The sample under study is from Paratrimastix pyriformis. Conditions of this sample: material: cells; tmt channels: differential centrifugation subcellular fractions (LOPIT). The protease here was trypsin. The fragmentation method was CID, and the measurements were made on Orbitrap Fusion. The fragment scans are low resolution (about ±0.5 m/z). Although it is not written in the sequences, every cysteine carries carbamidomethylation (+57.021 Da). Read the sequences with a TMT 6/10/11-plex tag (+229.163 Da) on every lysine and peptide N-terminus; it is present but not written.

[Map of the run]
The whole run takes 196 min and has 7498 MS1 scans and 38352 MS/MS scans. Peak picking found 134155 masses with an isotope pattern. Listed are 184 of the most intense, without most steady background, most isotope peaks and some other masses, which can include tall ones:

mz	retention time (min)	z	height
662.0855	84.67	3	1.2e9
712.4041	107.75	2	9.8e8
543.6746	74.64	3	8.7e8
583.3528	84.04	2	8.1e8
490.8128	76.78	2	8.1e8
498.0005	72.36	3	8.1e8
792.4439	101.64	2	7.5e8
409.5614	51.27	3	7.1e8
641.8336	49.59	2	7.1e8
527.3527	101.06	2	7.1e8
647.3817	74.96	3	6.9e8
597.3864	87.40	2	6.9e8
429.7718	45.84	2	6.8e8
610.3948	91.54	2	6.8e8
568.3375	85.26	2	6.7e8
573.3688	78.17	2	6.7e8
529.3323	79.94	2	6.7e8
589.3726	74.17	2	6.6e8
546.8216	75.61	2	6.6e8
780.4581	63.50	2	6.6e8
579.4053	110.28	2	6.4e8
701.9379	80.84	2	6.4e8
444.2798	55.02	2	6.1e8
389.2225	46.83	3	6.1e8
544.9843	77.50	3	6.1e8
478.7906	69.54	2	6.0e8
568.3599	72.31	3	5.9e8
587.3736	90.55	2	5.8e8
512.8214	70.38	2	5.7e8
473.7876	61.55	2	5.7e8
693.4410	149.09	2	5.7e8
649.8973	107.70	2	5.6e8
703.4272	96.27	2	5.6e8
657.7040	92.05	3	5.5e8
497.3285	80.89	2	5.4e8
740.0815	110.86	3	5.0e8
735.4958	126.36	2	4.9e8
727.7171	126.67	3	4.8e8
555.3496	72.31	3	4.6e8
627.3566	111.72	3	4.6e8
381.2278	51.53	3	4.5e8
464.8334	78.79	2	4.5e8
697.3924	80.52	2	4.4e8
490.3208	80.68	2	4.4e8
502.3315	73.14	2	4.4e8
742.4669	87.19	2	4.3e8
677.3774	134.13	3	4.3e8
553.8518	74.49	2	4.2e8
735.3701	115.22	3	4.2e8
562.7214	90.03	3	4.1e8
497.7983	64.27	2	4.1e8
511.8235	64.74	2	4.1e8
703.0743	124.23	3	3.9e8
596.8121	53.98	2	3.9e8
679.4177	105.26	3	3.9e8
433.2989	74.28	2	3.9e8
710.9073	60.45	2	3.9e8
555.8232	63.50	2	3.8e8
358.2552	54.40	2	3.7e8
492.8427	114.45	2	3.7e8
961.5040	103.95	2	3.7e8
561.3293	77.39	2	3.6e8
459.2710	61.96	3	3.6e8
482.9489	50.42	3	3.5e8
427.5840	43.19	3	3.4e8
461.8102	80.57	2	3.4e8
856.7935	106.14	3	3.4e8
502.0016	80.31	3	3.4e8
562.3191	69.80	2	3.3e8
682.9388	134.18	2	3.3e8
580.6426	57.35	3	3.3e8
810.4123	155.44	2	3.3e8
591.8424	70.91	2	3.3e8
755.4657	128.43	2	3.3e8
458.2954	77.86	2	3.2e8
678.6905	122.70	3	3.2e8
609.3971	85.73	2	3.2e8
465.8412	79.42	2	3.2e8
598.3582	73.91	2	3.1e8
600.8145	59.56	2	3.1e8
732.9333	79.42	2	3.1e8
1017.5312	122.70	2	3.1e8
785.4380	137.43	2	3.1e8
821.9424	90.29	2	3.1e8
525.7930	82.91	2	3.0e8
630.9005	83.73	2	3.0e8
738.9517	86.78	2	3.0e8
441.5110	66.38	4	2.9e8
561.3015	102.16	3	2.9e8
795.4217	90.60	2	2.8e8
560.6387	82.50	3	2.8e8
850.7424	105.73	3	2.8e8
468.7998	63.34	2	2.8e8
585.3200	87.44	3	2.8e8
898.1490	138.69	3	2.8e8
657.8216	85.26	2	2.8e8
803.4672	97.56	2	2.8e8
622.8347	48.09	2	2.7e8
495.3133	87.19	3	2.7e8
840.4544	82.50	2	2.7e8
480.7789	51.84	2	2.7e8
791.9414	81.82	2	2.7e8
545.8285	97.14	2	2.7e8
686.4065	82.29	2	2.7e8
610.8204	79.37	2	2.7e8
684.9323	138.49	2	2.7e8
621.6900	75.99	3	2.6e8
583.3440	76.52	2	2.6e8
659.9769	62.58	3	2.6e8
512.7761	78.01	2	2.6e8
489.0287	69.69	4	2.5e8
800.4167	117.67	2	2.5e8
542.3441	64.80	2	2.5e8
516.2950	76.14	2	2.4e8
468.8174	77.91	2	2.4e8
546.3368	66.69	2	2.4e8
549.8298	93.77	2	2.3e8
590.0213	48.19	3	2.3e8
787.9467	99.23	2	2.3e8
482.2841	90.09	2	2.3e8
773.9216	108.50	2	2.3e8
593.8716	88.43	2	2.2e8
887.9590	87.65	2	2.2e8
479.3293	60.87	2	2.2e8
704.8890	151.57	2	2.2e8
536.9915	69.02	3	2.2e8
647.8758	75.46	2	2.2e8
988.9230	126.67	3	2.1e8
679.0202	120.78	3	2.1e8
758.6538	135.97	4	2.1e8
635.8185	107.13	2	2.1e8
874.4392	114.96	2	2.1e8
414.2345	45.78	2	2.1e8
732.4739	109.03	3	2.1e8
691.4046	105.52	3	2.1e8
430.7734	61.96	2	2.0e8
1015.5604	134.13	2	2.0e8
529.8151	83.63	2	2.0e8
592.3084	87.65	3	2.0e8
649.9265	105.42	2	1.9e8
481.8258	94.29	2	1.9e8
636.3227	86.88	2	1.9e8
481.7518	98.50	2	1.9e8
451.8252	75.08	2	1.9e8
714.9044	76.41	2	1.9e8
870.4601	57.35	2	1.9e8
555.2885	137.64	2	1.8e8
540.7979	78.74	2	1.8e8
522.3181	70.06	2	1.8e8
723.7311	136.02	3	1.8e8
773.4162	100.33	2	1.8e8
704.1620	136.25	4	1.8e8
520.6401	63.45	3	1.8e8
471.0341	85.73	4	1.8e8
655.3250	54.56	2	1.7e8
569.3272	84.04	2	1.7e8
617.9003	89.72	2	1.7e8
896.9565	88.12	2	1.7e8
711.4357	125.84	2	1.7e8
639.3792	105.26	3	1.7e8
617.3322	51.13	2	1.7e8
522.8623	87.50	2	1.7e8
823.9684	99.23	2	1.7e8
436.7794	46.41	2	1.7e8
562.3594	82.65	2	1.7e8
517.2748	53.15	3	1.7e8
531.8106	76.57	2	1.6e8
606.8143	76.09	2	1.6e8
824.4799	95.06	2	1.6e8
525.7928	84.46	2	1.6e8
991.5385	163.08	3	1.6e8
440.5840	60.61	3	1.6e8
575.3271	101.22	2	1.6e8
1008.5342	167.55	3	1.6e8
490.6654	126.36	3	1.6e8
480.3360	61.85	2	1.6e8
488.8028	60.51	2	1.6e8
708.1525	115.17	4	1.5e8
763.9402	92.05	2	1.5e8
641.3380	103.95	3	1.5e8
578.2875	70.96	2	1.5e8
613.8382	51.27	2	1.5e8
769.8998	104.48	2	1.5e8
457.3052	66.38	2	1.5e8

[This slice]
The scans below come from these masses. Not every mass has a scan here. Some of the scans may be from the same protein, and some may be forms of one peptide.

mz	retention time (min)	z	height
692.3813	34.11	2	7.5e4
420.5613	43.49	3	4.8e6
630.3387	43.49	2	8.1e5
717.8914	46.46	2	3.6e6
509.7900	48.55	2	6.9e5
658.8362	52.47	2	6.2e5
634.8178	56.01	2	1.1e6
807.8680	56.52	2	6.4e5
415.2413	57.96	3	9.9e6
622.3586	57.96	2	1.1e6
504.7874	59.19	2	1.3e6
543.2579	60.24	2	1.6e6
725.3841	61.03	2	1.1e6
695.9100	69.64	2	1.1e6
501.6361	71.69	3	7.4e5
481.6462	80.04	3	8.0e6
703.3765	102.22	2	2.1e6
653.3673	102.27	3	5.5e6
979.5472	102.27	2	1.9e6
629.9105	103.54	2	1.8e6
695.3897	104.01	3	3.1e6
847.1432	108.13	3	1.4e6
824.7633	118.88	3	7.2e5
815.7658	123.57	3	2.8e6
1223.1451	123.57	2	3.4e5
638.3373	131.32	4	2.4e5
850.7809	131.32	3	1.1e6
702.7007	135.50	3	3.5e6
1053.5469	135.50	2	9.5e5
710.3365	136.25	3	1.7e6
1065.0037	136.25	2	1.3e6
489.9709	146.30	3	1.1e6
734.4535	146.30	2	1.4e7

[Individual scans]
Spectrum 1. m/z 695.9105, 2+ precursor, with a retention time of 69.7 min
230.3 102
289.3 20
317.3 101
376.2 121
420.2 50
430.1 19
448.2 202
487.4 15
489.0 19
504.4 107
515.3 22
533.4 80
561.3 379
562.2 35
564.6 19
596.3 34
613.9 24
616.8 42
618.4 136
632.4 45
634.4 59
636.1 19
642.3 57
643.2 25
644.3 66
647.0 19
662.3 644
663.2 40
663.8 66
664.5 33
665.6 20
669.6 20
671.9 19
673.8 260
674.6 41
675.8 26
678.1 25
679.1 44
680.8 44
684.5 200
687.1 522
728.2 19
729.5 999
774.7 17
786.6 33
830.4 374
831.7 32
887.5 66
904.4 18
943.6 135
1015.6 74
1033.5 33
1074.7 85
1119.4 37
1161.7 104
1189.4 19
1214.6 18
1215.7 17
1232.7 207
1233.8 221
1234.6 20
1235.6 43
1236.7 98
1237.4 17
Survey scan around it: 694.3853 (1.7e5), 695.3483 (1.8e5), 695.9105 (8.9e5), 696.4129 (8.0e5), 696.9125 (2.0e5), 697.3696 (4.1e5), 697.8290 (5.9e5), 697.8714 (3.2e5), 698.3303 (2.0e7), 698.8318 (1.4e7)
Fragment matches: 376.2 = y1 +K, 504.4 = y2 +Q, 632.4 = y3 +Q, 729.5 = y4 +P, 830.4 = y5 +T, 943.6 = y6 +L, 1074.7 = y7 +M, 317.3 = b1 +S, 448.2 = b2 +M, 561.3 = b3 +L, 662.3 = b4 +T, 887.5 = b6 +PQ, 1015.6 = b7 +Q, 289.3 = a1, 420.2 = a2, 533.4 = a3, 634.4 = a4, 687.1 = p-18^2, 562.2 = b3+i, 663.2 = b4+i
Plausible peptides: {"SMLTPQQK": "secure"}

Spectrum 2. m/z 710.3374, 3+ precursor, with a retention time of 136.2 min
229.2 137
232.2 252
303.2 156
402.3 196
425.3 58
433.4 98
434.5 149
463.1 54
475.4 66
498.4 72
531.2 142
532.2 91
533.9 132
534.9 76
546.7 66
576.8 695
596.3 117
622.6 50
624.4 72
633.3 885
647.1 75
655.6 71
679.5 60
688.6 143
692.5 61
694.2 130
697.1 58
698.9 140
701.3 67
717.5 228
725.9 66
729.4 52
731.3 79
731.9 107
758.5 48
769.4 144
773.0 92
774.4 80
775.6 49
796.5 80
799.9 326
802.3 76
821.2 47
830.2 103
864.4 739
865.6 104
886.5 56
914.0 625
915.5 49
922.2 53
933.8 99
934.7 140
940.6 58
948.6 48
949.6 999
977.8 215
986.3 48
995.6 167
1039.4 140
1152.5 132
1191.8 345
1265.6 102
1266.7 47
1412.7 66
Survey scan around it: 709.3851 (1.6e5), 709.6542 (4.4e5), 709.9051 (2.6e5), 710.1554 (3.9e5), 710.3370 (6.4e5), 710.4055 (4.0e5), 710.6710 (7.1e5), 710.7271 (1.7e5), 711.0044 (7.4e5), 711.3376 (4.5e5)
Fragment matches: 232.2 = y2 +GR, 303.2 = y3 +A, 402.3 = y4 +V, 531.2 = y5 +E, 717.5 = y6 +W, 864.4 = y7 +F, 1039.4 = b7, 1152.5 = b8 +L, 576.8 = b8^2, 1265.6 = b9 +L, 633.3 = b9^2, 1412.7 = b10 +F, 799.9 = b11^2 +W, 914.0 = b13^2 +EV, 949.6 = b14^2 +A, 774.4 = y13-18^2, 624.4 = b9-18^2, 940.6 = b14-18^2, 865.6 = y7+i, 1266.7 = b9+i
Plausible peptides: {"SCSADCELLFWEVAGR": "secure"}

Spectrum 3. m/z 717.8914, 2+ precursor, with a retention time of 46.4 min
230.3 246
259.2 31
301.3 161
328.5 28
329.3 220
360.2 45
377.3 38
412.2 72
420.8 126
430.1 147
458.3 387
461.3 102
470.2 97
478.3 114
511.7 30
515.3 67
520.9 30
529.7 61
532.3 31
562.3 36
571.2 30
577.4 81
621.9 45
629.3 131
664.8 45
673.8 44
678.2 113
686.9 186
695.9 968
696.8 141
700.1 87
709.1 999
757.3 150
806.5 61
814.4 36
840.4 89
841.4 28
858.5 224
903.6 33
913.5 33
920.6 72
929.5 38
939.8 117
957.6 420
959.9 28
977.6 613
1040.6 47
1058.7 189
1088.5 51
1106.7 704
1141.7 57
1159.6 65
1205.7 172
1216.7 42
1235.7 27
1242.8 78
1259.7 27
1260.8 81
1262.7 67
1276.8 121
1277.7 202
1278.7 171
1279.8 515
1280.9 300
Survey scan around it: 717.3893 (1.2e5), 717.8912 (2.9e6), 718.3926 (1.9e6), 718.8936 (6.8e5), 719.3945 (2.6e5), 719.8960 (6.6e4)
Fragment matches: 377.3 = y3 +TTR, 478.3 = y4 +T, 577.4 = y5 +V, 806.5 = y7 +QT, 920.6 = y8 +N, 977.6 = y9 +G, 1106.7 = y10 +E, 329.3 = b1 +V, 458.3 = b2 +E, 515.3 = b3 +G, 629.3 = b4 +N, 858.5 = b6 +QT, 957.6 = b7 +V, 1058.7 = b8 +T, 1159.6 = b9 +T, 1260.8 = b10 +T, 259.2 = y2-17, 360.2 = y3-17, 903.6 = y8-17, 1088.5 = y10-18, 1040.6 = b8-18, 1141.7 = b9-18, 1242.8 = b10-18, 301.3 = a1, 929.5 = a7, 709.1 = p-18^2
Plausible peptides: {"VEGNQTVTTTR": "secure"}

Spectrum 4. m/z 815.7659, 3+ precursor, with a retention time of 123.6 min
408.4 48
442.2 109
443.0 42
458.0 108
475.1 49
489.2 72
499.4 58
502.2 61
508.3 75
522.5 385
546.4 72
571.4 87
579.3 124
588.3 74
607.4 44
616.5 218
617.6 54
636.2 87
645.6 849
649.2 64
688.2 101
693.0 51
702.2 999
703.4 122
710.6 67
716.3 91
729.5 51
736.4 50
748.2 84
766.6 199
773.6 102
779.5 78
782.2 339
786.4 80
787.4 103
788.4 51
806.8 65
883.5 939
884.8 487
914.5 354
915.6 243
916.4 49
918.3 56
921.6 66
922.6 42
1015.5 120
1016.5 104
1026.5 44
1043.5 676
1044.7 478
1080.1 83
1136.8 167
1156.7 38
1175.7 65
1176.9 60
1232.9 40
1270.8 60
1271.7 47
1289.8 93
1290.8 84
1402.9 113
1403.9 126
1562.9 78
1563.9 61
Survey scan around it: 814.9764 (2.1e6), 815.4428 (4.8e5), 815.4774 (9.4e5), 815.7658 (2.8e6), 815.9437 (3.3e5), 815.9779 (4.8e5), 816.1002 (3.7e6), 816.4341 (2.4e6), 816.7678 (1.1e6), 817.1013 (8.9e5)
Fragment matches: 502.2 = y4, 616.5 = y5 +N, 729.5 = y6 +L, 786.4 = y7 +G, 883.5 = y8 +P, 442.2 = y8^2, 1043.5 = y9 +C, 522.5 = y9^2, 1156.7 = y10 +I, 607.4 = y11^2 +G, 1270.8 = y12 +G, 716.3 = y13^2 +C, 766.6 = y14^2 +T, 546.4 = b3 +NTT, 914.5 = b7, 458.0 = b7^2, 1015.5 = b8 +T, 1175.7 = b9 +C, 1289.8 = b11 +GG, 1402.9 = b12 +I, 702.2 = b12^2, 1562.9 = b13 +C, 782.2 = b13^2, 1026.5 = y9-17, 693.0 = b12-18^2, 787.4 = a6, 636.2 = y12^2 or b11-18^2, 645.6 = b11^2 or b4, 617.6 = y5+i, 1044.7 = y9+i, 1176.9 = b9+i, 1290.8 = b11+i, 1563.9 = b13+i
Plausible peptides: {"NTTVGIVTCGGICPGLNDVIR": "secure"}

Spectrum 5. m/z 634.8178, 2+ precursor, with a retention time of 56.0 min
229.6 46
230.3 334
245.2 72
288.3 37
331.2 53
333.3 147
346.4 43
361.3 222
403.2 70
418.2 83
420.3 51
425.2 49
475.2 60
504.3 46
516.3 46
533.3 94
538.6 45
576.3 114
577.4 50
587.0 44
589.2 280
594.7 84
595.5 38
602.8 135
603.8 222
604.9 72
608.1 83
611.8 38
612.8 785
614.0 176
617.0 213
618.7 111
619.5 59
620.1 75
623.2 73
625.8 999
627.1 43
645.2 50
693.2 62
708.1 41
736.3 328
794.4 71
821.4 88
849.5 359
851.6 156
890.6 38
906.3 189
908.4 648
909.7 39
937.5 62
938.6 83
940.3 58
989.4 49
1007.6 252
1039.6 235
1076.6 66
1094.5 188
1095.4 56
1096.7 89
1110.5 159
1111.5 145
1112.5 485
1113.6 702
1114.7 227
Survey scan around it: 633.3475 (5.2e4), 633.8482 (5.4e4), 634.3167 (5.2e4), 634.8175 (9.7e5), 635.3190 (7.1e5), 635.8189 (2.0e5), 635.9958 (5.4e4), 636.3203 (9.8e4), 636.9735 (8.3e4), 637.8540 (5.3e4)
Fragment matches: 420.3 = y4, 533.3 = y5 +L, 693.2 = y6 +C, 794.4 = y7 +T, 851.6 = y8 +G, 908.4 = y9 +G, 361.3 = b1 +M, 418.2 = b2 +G, 475.2 = b3 +G, 576.3 = b4 +T, 736.3 = b5 +C, 849.5 = b6 +L, 906.3 = b7 +G, 1007.6 = b8 +T, 1094.5 = b9 +S, 245.2 = y2-17, 403.2 = y4-17, 516.3 = y5-17, 989.4 = b8-18, 1076.6 = b9-18, 333.3 = a1, 821.4 = a6, 625.8 = p-18^2, 577.4 = b4+i, 1095.4 = b9+i
Plausible peptides: {"MGGTCLGTSR": "secure"}

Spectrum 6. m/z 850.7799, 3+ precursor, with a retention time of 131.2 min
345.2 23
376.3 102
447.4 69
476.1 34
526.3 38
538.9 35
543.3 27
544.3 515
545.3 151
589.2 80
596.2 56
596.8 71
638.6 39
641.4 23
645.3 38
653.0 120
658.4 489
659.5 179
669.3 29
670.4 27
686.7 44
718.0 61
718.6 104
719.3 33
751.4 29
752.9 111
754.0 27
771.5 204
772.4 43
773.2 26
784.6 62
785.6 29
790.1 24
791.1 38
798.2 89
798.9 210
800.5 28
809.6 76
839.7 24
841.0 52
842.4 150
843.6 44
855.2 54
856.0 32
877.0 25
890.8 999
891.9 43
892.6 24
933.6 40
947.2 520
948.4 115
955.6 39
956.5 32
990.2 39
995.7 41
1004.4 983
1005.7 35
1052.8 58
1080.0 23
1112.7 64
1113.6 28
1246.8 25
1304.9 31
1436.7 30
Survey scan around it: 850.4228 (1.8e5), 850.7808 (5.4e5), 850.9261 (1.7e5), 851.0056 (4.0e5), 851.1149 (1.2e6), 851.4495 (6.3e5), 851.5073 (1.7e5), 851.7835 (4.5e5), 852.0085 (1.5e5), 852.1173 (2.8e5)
Fragment matches: 376.3 = y1 +K, 447.4 = y2 +A, 544.3 = y3 +P, 658.4 = y4 +N, 771.5 = y5 +I, 842.4 = y6 +A, 955.6 = y7 +L, 1246.8 = y9 +MC, 538.9 = b7^2, 653.0 = b9^2 +DI, 718.6 = b10^2 +M, 798.2 = b11^2 +C, 890.8 = b13^2 +LA, 947.2 = b14^2 +I, 1004.4 = b15^2 +N, 526.3 = y3-18, 641.4 = y4-17, 545.3 = y3+i, 659.5 = y4+i, 772.4 = y5+i
Plausible peptides: {"FYLGHDNDIMCLAINPAK": "secure"}

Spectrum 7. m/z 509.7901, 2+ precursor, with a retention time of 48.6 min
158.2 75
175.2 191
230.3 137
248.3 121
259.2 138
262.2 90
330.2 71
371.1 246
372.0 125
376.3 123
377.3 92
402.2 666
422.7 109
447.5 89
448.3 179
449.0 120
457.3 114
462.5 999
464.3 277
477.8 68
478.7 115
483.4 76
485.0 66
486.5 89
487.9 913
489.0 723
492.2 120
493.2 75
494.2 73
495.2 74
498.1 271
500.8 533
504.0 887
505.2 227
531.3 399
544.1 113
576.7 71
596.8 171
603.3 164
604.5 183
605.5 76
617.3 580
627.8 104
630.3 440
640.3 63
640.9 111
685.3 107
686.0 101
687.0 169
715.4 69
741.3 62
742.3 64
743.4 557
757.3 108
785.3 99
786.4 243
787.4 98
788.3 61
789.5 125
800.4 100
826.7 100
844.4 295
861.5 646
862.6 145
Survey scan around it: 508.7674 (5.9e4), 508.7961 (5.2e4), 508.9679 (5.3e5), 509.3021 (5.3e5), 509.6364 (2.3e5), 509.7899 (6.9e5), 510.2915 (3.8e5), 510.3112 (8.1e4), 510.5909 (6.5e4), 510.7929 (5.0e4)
Fragment matches: 175.2 = y1 +R, 617.3 = y5, 402.2 = b2 +DG, 630.3 = b4 +ID, 743.4 = b5 +L, 844.4 = b6 +T, 158.2 = y1-17, 715.4 = a5, 500.8 = p-18^2
Plausible peptides: {"DGIDLTR": "uncertain"}

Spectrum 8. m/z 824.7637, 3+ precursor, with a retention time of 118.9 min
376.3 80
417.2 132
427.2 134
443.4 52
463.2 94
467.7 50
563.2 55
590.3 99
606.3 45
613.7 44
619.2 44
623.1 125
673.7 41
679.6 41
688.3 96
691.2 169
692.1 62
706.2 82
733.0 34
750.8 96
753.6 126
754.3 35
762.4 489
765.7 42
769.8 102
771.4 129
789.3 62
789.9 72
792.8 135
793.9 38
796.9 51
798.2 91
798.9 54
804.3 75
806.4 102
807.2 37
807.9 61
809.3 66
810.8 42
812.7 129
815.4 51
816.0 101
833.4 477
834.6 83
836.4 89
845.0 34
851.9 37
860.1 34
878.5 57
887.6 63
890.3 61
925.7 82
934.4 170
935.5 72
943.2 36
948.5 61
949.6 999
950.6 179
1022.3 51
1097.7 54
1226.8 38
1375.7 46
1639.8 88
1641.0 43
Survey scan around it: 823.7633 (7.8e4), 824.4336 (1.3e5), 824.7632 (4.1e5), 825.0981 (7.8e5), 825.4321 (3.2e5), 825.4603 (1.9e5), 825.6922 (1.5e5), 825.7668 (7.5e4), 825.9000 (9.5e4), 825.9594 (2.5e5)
Fragment matches: 376.3 = y1 +K, 463.2 = y2 +S, 833.4 = y5 +PLC, 417.2 = y5^2, 934.4 = y6 +T, 467.7 = y6^2, 1097.7 = y7 +Y, 762.4 = y11^2, 563.2 = b3 +AYV, 836.4 = b6 +SDA, 949.6 = b7 +I, 1375.7 = b11, 688.3 = b11^2, 769.8 = b12^2 +Y, 1639.8 = b13 +T, 925.7 = b15^2 +PL, 606.3 = y3-17, 815.4 = y5-18, 860.1 = b14-18^2, 834.6 = y5+i, 935.5 = y6+i, 950.6 = b7+i, 1641.0 = b13+i
Plausible peptides: {"AYVSDAIPAEEYTPLCSK": "secure"}

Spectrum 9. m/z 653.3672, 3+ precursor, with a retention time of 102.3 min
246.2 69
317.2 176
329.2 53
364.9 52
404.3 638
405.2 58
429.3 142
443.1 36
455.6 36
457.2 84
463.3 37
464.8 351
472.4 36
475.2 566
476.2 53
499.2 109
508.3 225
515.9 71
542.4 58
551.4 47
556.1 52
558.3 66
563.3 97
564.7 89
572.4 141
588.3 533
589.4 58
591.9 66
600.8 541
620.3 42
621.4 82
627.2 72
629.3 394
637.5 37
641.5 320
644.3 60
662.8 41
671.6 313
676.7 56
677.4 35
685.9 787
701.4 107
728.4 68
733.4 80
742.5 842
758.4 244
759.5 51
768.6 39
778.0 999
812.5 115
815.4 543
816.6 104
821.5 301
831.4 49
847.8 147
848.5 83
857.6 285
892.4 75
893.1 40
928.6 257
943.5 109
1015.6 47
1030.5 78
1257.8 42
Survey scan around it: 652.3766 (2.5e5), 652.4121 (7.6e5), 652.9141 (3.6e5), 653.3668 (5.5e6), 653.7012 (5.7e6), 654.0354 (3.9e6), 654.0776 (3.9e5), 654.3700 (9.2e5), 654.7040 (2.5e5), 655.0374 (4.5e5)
Fragment matches: 246.2 = y2 +AR, 317.2 = y3 +A, 404.3 = y4 +S, 475.2 = y5 +A, 588.3 = y6 +L, 701.4 = y7 +I, 758.4 = y8 +G, 943.5 = y10 +QG, 472.4 = y10^2, 1030.5 = y11 +S, 515.9 = y11^2, 551.4 = y12^2 +A, 644.3 = y14^2 +GE, 329.2 = b1 +V, 558.3 = b4 +AGT, 671.6 = b5 +L, 728.4 = b6 +G, 928.6 = b8 +EA, 464.8 = b8^2, 1015.6 = b9 +S, 508.3 = b9^2, 572.4 = b10^2 +Q, 600.8 = b11^2 +G, 1257.8 = b12 +G, 629.3 = b12^2, 685.9 = b13^2 +I, 742.5 = b14^2 +L, 778.0 = b15^2 +A, 821.5 = b16^2 +S, 892.4 = b18^2 +AA, 499.2 = b9-18^2, 563.3 = b10-18^2, 591.9 = b11-18^2, 733.4 = b14-18^2, 812.5 = b16-18^2, 429.3 = a3 or b7^2, 457.2 = b3 or y5-18, 815.4 = y9 or y18^2, 405.2 = y4+i, 476.2 = y5+i, 589.4 = y6+i, 759.5 = y8+i
Plausible peptides: {"VAGTLGEASQGGILASAAR": "secure"}

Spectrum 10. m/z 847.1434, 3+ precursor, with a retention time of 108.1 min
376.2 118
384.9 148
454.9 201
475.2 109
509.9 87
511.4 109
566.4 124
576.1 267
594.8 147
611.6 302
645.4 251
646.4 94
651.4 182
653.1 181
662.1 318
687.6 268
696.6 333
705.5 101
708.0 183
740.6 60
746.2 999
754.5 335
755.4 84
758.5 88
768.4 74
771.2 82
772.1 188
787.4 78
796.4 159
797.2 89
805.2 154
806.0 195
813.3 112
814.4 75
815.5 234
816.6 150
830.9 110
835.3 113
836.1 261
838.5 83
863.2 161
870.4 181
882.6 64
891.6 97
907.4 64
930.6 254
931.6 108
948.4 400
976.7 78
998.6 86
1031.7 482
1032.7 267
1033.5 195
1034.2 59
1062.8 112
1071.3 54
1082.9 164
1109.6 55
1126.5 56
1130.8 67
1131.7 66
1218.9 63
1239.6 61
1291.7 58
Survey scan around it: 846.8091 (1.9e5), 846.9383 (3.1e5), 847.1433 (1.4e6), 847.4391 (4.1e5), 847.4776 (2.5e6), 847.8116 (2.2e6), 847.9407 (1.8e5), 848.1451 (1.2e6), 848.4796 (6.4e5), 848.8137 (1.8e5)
Fragment matches: 376.2 = y1 +K, 475.2 = y2 +V, 645.4 = y4 +GI, 758.5 = y5 +L, 815.5 = y6 +G, 930.6 = y7 +N[+0.9840], 1031.7 = y8 +T, 1130.8 = y9 +V, 1062.8 = y19^2, 771.2 = b6, 454.9 = b7^2 +H, 576.1 = b9^2 +IE, 611.6 = b10^2 +A, 662.1 = b11^2 +T, 705.5 = b12^2 +S, 863.2 = b15^2 +VTN[+0.9840], 891.6 = b16^2 +G, 948.4 = b17^2 +L, 976.7 = b18^2 +G, 1082.9 = b20^2 +IV, 740.6 = y5-18, 696.6 = b12-18^2, 746.2 = b13-18^2, 796.4 = b14-18^2, 882.6 = b16-18^2, 511.4 = b8^2 or b3-18, 754.5 = b6-17 or b13^2, 646.4 = y4+i, 931.6 = y7+i, 1032.7 = y8+i
Plausible peptides: {"DAINGAHIEATSVTN[+0.9840]GLGIVK": "secure"}

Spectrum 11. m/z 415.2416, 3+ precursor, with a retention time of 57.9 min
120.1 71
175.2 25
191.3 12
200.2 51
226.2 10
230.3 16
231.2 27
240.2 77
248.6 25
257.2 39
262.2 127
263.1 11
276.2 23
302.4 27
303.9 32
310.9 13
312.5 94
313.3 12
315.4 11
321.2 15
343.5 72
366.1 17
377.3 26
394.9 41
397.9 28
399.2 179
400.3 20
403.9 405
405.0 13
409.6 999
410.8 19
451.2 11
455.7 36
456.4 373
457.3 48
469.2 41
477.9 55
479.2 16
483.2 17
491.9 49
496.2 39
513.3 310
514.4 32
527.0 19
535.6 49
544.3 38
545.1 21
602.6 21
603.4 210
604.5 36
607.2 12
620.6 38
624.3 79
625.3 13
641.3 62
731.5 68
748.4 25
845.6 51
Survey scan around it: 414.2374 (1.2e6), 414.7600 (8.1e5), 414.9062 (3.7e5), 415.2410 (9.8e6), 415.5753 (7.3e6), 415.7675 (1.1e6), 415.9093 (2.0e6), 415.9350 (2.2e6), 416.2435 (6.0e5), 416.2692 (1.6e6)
Fragment matches: 175.2 = y1 +R, 262.2 = y2 +S, 399.2 = y3 +H, 200.2 = y3^2, 513.3 = y4 +N, 257.2 = y4^2, 641.3 = y5 +Q, 394.9 = y6^2 +F, 456.4 = b2 +IL, 603.4 = b3 +F, 731.5 = b4 +Q, 845.6 = b5 +N, 491.9 = b6^2 +H, 624.3 = y5-17, 312.5 = y5-18^2 or y5-17^2, 409.6 = p-18^3, 120.1 = immonium F, 400.3 = y3+i, 457.3 = b2+i, 514.4 = y4+i, 604.5 = b3+i, 625.3 = y5-17+i
Plausible peptides: {"ILFQNHSR": "secure"}

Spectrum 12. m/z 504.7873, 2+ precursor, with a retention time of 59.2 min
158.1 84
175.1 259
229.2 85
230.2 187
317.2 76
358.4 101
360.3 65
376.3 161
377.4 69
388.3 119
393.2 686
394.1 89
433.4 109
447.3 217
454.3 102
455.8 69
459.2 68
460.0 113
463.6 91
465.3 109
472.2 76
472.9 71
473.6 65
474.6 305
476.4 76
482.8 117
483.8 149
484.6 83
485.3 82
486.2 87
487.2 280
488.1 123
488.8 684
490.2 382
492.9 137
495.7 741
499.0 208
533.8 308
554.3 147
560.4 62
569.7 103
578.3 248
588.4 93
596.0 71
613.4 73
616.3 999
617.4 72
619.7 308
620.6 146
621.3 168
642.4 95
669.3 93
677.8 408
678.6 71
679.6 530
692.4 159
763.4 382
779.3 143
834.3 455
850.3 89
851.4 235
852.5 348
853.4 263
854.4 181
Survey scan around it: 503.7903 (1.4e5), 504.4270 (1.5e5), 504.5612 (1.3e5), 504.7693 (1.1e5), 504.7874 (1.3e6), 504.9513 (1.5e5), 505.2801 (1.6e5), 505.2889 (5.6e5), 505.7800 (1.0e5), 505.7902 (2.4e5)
Fragment matches: 175.1 = y1 +R, 393.2 = y3 +FA, 621.3 = y5 +VE, 692.4 = y6 +A, 317.2 = b1 +S, 388.3 = b2 +A, 487.2 = b3 +V, 616.3 = b4 +E, 763.4 = b5 +F, 834.3 = b6 +A, 158.1 = y1-17, 360.3 = a2, 459.2 = a3, 495.7 = p-18^2, 394.1 = y3+i, 488.1 = b3+i, 617.4 = b4+i
Plausible peptides: {"SAVEFAR": "secure"}

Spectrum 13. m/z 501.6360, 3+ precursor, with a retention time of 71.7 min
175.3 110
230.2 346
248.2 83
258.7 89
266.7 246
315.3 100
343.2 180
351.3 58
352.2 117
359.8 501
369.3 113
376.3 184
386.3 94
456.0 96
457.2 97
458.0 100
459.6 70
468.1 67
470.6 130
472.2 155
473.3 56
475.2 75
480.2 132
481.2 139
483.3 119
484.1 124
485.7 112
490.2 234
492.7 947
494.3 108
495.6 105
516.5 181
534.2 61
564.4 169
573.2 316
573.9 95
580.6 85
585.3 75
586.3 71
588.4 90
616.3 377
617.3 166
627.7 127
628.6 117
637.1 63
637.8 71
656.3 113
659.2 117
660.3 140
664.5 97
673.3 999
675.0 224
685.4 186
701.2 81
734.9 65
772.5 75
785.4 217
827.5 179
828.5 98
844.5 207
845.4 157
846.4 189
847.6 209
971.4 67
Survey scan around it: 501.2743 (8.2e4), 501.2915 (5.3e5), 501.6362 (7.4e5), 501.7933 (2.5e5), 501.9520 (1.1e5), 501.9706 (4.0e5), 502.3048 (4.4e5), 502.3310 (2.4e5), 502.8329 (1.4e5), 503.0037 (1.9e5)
Fragment matches: 376.3 = y1 +K, 266.7 = y2^2 +R, 359.8 = y4^2 +AD, 847.6 = y5 +E, 516.5 = y7^2 +LA, 343.2 = b1 +L, 472.2 = b2 +E, 585.3 = b3 +L, 656.3 = b4 +A, 785.4 = b5 +E, 971.4 = b7 +AD, 564.4 = b8^2 +R, 473.3 = b2+i
Plausible peptides: {"LELAEADRK": "secure"}

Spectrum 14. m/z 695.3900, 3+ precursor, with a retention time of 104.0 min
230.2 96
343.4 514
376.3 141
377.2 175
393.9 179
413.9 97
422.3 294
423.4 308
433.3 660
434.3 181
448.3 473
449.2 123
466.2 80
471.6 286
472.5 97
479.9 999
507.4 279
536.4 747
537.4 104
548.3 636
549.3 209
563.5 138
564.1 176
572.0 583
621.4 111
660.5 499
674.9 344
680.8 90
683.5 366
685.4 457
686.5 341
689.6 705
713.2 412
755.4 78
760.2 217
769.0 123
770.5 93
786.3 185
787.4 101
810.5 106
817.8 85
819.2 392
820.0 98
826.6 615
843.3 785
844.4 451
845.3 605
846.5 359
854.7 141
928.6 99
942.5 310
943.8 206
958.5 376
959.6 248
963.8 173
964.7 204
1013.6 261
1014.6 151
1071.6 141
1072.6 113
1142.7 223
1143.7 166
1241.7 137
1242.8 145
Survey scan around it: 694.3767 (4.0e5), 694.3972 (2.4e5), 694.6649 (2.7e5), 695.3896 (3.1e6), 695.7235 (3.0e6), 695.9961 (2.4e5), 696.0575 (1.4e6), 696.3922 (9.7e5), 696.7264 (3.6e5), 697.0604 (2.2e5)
Fragment matches: 376.3 = y1 +K, 433.3 = y2 +G, 548.3 = y3 +D, 685.4 = y4 +H, 343.4 = y4^2, 786.3 = y5 +T, 393.9 = y5^2, 843.3 = y6 +G, 422.3 = y6^2, 942.5 = y7 +V, 1013.6 = y8 +A, 507.4 = y8^2, 713.2 = y12^2, 770.5 = y13^2 +N[+0.9840], 819.2 = y14^2 +P, 854.7 = y15^2 +A, 377.2 = b1 +F, 448.3 = b2 +A, 845.3 = b6, 958.5 = b7 +L, 1071.6 = b8 +L, 536.4 = b8^2, 1142.7 = b9 +A, 572.0 = b9^2, 1241.7 = b10 +V, 621.4 = b10^2, 769.0 = b13^2 +GTH, 826.6 = b14^2 +D, 564.1 = y9^2 or y15-18^3, 689.6 = p-18^3, 434.3 = y2+i, 449.2 = b2+i, 549.3 = y3+i, 787.4 = y5+i, 844.4 = y6+i, 846.5 = b6+i, 959.6 = b7+i, 1014.6 = y8+i, 1072.6 = b8+i, 1143.7 = b9+i
Plausible peptides: {"FAPN[+0.9840]GQLLAVGTHDGK": "probable"}

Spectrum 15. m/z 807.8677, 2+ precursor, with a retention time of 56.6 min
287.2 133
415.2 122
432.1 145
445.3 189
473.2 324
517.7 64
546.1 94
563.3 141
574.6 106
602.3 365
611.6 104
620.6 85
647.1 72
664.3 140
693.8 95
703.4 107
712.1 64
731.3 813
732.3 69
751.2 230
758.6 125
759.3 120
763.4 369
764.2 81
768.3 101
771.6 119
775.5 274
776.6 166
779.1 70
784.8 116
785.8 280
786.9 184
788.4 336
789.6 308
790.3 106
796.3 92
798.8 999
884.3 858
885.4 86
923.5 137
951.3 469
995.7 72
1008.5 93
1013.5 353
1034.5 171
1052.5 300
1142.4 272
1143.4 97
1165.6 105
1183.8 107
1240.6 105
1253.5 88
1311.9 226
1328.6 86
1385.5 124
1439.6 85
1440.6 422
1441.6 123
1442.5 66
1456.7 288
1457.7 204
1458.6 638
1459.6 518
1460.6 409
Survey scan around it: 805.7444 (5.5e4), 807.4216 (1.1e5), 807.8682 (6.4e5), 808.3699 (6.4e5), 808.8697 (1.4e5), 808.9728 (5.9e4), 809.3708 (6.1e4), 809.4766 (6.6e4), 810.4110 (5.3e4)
Fragment matches: 563.3 = y5, 664.3 = y6 +T, 884.3 = y8 +GY, 1013.5 = y9 +E, 1142.4 = y10 +E, 1328.6 = y12 +GE, 287.2 = b1 +G, 473.2 = b3 +GE, 602.3 = b4 +E, 731.3 = b5 +E, 788.4 = b6 +G, 951.3 = b7 +Y, 1052.5 = b8 +T, 1240.6 = b10 +MG, 1440.6 = b12 +AE, 415.2 = y4-17, 1253.5 = y11-18, 1034.5 = b8-18, 1165.6 = b9-18, 445.3 = a3, 703.4 = a5, 798.8 = p-18^2, 732.3 = b5+i, 885.4 = y8+i, 1143.4 = y10+i, 1441.6 = b12+i
Plausible peptides: {"GGEEEGYTMGAER": "secure"}

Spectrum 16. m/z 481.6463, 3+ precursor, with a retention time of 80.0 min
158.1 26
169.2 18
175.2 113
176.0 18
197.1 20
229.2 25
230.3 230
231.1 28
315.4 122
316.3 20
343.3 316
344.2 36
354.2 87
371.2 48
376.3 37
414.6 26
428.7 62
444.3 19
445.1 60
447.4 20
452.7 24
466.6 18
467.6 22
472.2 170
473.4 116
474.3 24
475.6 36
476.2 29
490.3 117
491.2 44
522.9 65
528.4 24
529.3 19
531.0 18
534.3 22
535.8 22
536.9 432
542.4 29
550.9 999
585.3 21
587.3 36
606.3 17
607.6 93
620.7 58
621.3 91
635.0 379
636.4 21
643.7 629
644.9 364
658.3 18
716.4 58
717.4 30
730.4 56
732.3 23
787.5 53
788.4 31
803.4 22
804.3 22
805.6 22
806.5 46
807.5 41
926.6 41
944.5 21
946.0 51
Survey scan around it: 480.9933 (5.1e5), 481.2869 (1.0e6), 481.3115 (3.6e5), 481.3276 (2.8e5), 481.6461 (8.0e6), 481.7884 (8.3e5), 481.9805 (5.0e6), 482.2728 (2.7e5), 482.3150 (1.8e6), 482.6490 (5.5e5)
Fragment matches: 175.2 = y1 +R, 371.2 = y3 +PV, 550.9 = y7^2, 343.3 = b1 +I, 587.3 = b3 +PF, 536.9 = b5^2 +QK, 635.0 = b7^2 +PV, 158.1 = y1-17, 354.2 = y3-17, 315.4 = a1
Plausible peptides: {"IPFQKPVR": "probable"}

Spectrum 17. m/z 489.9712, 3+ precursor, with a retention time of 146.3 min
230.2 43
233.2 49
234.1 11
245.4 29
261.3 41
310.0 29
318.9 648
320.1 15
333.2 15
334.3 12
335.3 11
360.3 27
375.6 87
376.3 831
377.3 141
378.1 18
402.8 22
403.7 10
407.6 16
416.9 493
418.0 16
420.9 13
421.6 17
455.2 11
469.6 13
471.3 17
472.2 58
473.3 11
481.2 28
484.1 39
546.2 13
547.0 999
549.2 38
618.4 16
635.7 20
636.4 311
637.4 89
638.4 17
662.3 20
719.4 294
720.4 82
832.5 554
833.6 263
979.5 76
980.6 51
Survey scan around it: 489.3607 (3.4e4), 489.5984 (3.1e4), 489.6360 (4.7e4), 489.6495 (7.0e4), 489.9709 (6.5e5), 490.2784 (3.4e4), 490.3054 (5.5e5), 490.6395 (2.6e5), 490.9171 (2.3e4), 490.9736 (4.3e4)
Fragment matches: 376.3 = y1 +K, 245.4 = y2^2 +L, 636.4 = y3 +F, 318.9 = y3^2, 375.6 = y4^2 +I, 549.2 = b3 +FGD, 662.3 = b4 +I, 719.4 = b5 +G, 360.3 = b5^2, 832.5 = b6 +I, 416.9 = b6^2, 979.5 = b7 +F, 547.0 = b8^2 +L, 472.2 = y2-17, 481.2 = b7-18^2, 484.1 = p-18^3, 473.3 = y2-17+i, 637.4 = y3+i, 720.4 = b5+i, 833.6 = b6+i, 980.6 = b7+i
Plausible peptides: {"FGDIGIFLK": "secure"}

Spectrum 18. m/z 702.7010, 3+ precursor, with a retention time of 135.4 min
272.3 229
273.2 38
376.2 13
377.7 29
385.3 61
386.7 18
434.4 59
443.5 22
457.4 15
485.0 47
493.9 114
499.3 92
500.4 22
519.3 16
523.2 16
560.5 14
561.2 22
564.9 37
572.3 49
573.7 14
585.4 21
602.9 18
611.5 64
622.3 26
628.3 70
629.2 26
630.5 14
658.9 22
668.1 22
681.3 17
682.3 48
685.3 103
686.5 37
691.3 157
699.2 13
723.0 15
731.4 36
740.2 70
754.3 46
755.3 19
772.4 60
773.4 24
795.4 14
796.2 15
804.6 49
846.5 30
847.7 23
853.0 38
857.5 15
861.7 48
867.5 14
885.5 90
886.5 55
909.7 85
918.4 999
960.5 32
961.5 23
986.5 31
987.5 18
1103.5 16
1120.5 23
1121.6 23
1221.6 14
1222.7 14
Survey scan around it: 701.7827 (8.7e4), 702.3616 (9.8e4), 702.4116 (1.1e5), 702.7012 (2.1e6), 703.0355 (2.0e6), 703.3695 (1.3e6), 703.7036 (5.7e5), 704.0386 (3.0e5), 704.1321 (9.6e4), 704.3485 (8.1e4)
Fragment matches: 272.3 = y2 +PR, 385.3 = y3 +L, 499.3 = y4 +N, 628.3 = y5 +E, 846.5 = y7 +FA, 960.5 = y8 +N, 1120.5 = y9 +C, 572.3 = b4, 685.3 = b5 +L, 772.4 = b6 +S, 885.5 = b7 +L, 986.5 = b8 +T, 493.9 = b8^2, 804.6 = b13^2, 918.4 = b15^2 +NL, 682.3 = y6-17, 564.9 = b9-18^2, 500.4 = y4+i, 629.2 = y5+i, 686.5 = b5+i, 773.4 = b6+i, 886.5 = b7+i, 961.5 = y8+i, 987.5 = b8+i
Plausible peptides: {"GGIDLSLTCNFAENLPR": "secure"}

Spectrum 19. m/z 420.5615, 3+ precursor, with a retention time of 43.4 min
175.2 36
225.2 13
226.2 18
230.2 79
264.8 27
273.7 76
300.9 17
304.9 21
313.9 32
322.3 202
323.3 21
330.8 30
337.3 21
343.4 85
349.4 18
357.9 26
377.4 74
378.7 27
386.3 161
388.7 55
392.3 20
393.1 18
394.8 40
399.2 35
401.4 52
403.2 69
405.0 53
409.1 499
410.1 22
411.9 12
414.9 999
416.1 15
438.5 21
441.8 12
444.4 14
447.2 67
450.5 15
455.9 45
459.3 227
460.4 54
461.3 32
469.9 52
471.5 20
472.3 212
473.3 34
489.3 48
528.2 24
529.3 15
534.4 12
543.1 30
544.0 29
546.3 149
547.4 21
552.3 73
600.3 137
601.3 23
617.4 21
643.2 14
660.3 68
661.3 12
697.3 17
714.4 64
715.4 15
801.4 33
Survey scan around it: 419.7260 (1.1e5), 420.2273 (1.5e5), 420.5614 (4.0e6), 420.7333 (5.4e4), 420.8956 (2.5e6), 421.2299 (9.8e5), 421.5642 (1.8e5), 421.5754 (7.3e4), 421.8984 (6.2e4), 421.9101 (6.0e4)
Fragment matches: 175.2 = y1 +R, 322.3 = y2 +F, 459.3 = y3 +H, 546.3 = y4 +S, 273.7 = y4^2, 660.3 = y5 +N, 330.8 = y5^2, 394.8 = y6^2 +Q, 343.4 = b1 +L, 472.3 = b2 +E, 600.3 = b3 +Q, 714.4 = b4 +N, 801.4 = b5 +S, 469.9 = b6^2 +H, 414.9 = p-18^3, 460.4 = y3+i, 473.3 = b2+i, 547.4 = y4+i, 601.3 = b3+i, 661.3 = y5+i, 715.4 = b4+i
Plausible peptides: {"LEQNSHFR": "secure"}

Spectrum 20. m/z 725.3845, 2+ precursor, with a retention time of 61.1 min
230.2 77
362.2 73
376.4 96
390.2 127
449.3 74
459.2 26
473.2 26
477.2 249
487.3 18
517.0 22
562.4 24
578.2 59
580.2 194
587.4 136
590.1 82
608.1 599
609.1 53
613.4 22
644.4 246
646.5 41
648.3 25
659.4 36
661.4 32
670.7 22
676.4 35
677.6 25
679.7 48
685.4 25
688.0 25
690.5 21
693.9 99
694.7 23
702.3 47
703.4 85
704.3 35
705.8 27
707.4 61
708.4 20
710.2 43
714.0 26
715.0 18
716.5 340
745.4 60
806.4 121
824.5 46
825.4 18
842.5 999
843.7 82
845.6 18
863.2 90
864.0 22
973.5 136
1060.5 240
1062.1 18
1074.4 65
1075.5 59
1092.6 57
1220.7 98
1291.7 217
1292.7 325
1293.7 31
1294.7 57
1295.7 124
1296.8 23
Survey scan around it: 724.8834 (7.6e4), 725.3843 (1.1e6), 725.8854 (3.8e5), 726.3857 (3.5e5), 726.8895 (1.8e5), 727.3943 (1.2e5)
Fragment matches: 376.4 = y1 +K, 587.4 = y3 +PN, 644.4 = y4 +G, 745.4 = y5 +T, 842.5 = y6 +P, 973.5 = y7 +M, 1060.5 = y8 +S, 390.2 = b1 +C, 477.2 = b2 +S, 608.1 = b3 +M, 806.4 = b5 +PT, 1074.4 = b8 +GPN, 473.2 = y2-17, 824.5 = y6-18, 459.2 = b2-18, 590.1 = b3-18, 362.2 = a1, 449.3 = a2, 580.2 = a3, 716.5 = p-18^2, 609.1 = b3+i
Plausible peptides: {"CSMPTGPNK": "secure"}

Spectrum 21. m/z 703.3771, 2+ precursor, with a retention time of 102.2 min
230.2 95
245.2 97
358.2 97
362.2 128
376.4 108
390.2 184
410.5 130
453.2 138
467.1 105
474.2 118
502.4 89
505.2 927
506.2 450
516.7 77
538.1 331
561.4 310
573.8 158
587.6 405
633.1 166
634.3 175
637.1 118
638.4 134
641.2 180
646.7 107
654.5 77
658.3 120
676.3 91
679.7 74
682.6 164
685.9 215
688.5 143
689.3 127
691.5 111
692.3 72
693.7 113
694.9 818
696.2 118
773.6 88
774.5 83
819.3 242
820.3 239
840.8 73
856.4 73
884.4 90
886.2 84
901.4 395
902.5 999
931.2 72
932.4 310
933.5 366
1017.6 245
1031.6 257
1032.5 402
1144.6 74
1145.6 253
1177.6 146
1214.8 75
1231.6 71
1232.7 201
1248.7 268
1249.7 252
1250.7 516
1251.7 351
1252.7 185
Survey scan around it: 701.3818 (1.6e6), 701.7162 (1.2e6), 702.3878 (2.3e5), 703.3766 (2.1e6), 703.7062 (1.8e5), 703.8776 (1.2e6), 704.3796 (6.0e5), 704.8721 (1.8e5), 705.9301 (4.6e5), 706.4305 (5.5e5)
Fragment matches: 474.2 = y4, 773.6 = y6 +WI, 901.4 = y7 +Q, 390.2 = b1 +C, 505.2 = b2 +D, 633.1 = b3 +Q, 819.3 = b4 +W, 932.4 = b5 +I, 1031.6 = b6 +V, 1144.6 = b7 +L, 1231.6 = b8 +S, 358.2 = y3-17, 362.2 = a1
Plausible peptides: {"CDQWIVLSR": "secure"}

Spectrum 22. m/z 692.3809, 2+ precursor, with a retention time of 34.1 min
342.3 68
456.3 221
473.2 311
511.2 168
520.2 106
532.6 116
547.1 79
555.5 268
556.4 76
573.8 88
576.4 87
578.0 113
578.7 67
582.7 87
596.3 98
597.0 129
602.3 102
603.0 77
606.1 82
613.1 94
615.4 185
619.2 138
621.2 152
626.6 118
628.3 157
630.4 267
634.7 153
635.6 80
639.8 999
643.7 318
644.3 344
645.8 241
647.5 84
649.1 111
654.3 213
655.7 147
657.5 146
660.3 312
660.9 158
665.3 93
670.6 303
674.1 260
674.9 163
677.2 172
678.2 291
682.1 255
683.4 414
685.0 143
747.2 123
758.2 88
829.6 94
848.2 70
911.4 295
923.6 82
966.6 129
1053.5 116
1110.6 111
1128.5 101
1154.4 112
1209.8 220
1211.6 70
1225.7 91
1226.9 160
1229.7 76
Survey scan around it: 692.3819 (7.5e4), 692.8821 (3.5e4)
Fragment matches: 473.2 = y4, 602.3 = y5 +E, 829.6 = y7 +QV, 966.6 = y8 +H, 1053.5 = y9 +S, 555.5 = b3 +TSH, 911.4 = b6 +QVE, 1110.6 = b8 +QA, 1209.8 = b9 +V, 342.3 = y6-18^2, 665.3 = b4-18, 456.3 = y4-17 or b6^2, 556.4 = b3+i
Plausible peptides: {"TSHQVEQAVR": "secure"}

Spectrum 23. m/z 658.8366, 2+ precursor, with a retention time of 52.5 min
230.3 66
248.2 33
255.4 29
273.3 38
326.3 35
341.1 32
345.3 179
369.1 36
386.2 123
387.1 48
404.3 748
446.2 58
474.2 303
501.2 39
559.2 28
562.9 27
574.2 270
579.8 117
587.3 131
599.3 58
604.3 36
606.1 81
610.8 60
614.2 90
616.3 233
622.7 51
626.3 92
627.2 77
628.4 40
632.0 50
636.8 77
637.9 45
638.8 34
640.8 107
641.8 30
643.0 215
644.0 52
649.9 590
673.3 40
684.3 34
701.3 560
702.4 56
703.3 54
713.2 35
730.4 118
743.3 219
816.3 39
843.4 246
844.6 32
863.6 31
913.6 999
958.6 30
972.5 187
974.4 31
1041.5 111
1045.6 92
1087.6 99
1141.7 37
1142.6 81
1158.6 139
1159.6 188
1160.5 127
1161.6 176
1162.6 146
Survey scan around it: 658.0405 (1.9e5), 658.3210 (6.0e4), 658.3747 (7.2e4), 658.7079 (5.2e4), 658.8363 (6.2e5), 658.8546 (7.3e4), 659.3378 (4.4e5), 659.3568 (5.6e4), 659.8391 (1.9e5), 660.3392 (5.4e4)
Fragment matches: 404.3 = y3 +QTR, 616.3 = y5 +PD, 730.4 = y6 +N, 843.4 = y7 +L, 972.5 = y8 +E, 345.3 = b1 +D, 474.2 = b2 +E, 587.3 = b3 +L, 701.3 = b4 +N, 913.6 = b6 +PD, 1041.5 = b7 +Q, 1142.6 = b8 +T, 386.2 = y3-18, 501.2 = y4-18, 599.3 = y5-17, 684.3 = b4-17, 446.2 = a2, 559.2 = a3, 673.3 = a4, 649.9 = p-18^2, 702.4 = b4+i
Plausible peptides: {"DELNPDQTR": "secure"}

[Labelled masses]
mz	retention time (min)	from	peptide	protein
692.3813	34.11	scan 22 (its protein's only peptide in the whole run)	TSHQVEQAVR	TmcB/TmcC TPR repeats domain-containing protein (A0ABQ8UA98) (rests on one peptide)
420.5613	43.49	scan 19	LEQNSHFR	Duf1000 Domain of Thioredoxin-Li 1 (A0ABQ8UNG1)
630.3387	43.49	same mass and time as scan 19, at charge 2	LEQNSHFR	Duf1000 Domain of Thioredoxin-Li 1 (A0ABQ8UNG1)
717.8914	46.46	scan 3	VEGNQTVTTTR	Duf1000 Domain of Thioredoxin-Li 1 (A0ABQ8UNG1)
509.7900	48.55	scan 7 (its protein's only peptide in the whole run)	DGIDLTR (uncertain)	Uncharacterized protein (A0ABQ8UV14), if the peptide is right (rests on one peptide)
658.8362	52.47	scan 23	DELNPDQTR	Vacuolar protein sorting-associated protein 28 homolog (A0ABQ8UBK6)
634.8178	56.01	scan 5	MGGTCLGTSR	Pyrophosphate:fructose 6-phosphate phosphotransferase (A0ABQ8UHM6)
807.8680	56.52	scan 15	GGEEEGYTMGAER	Uncharacterized protein (A0ABQ8U8V7)
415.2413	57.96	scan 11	ILFQNHSR	Pyrophosphate:fructose 6-phosphate phosphotransferase (A0ABQ8UHM6)
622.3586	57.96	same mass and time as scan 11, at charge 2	ILFQNHSR	Pyrophosphate:fructose 6-phosphate phosphotransferase (A0ABQ8UHM6)
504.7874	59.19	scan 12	SAVEFAR	Duf1000 Domain of Thioredoxin-Li 1 (A0ABQ8UNG1)
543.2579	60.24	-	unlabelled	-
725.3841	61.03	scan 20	CSMPTGPNK	77 kDa echinoderm microtubule-associated protein (A0ABQ8UN04)
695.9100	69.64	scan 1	SMLTPQQK	Uncharacterized protein (A0ABQ8UR10)
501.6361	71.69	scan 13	LELAEADRK	Uncharacterized protein (A0ABQ8UR10)
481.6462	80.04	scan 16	IPFQKPVR	Duf1000 Domain of Thioredoxin-Li 1 (A0ABQ8UNG1)
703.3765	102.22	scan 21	CDQWIVLSR	Uncharacterized protein (A0ABQ8U8V7)
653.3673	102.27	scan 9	VAGTLGEASQGGILASAAR	Duf1000 Domain of Thioredoxin-Li 1 (A0ABQ8UNG1)
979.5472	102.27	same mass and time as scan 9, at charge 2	VAGTLGEASQGGILASAAR	Duf1000 Domain of Thioredoxin-Li 1 (A0ABQ8UNG1)
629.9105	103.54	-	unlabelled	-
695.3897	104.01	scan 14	FAPN[+0.9840]GQLLAVGTHDGK	77 kDa echinoderm microtubule-associated protein (A0ABQ8UN04)
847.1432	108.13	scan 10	DAINGAHIEATSVTN[+0.9840]GLGIVK	Pyrophosphate:fructose 6-phosphate phosphotransferase (A0ABQ8UHM6)
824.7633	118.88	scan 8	AYVSDAIPAEEYTPLCSK	Vacuolar protein sorting-associated protein 28 homolog (A0ABQ8UBK6)
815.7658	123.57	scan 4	NTTVGIVTCGGICPGLNDVIR	Pyrophosphate:fructose 6-phosphate phosphotransferase (A0ABQ8UHM6)
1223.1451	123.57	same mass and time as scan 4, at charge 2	NTTVGIVTCGGICPGLNDVIR	Pyrophosphate:fructose 6-phosphate phosphotransferase (A0ABQ8UHM6)
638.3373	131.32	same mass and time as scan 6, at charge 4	FYLGHDNDIMCLAINPAK	77 kDa echinoderm microtubule-associated protein (A0ABQ8UN04)
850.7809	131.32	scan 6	FYLGHDNDIMCLAINPAK	77 kDa echinoderm microtubule-associated protein (A0ABQ8UN04)
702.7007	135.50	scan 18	GGIDLSLTCNFAENLPR	Duf1000 Domain of Thioredoxin-Li 1 (A0ABQ8UNG1)
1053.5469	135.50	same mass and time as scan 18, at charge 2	GGIDLSLTCNFAENLPR	Duf1000 Domain of Thioredoxin-Li 1 (A0ABQ8UNG1)
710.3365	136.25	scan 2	SCSADCELLFWEVAGR	77 kDa echinoderm microtubule-associated protein (A0ABQ8UN04)
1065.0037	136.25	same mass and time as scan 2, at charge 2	SCSADCELLFWEVAGR	77 kDa echinoderm microtubule-associated protein (A0ABQ8UN04)
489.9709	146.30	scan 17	FGDIGIFLK	Pyrophosphate:fructose 6-phosphate phosphotransferase (A0ABQ8UHM6)
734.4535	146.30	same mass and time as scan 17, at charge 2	FGDIGIFLK	Pyrophosphate:fructose 6-phosphate phosphotransferase (A0ABQ8UHM6)

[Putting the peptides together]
- Scans 1 and 13: 2 peptides of Uncharacterized protein (PAPYR_4181, A0ABQ8UR10). These scans cover residues 131-139 and 216-223 of its 230 residues.
- Scans 2, 6, 14 and 20: 4 peptides of 77 kDa echinoderm microtubule-associated protein (PAPYR_3190, A0ABQ8UN04). These scans cover residues 132-149, 233-241, 473-488 and 511-526 of its 637 residues.
- Scans 3, 9, 12, 16, 18 and 19: 6 peptides of Duf1000 Domain of Thioredoxin-Li 1 (PAPYR_4076, A0ABQ8UNG1). These scans cover residues 132-139, 163-181, 264-280, 480-486, 565-575 and 820-827 of its 920 residues.
- Scans 4, 5, 10, 11 and 17: 5 peptides of Pyrophosphate:fructose 6-phosphate phosphotransferase (PAPYR_7759, A0ABQ8UHM6). These scans cover residues 110-117, 143-163, 208-217, 294-314 and 494-502 of its 599 residues.
- Scans 8 and 23: 2 peptides of Vacuolar protein sorting-associated protein 28 homolog (PAPYR_8704, A0ABQ8UBK6). These scans cover residues 41-58 and 184-192 of its 210 residues.
- Scans 15 and 21: 2 peptides of Uncharacterized protein (PAPYR_9221, A0ABQ8U8V7). These scans cover residues 162-170 and 188-200 of its 497 residues.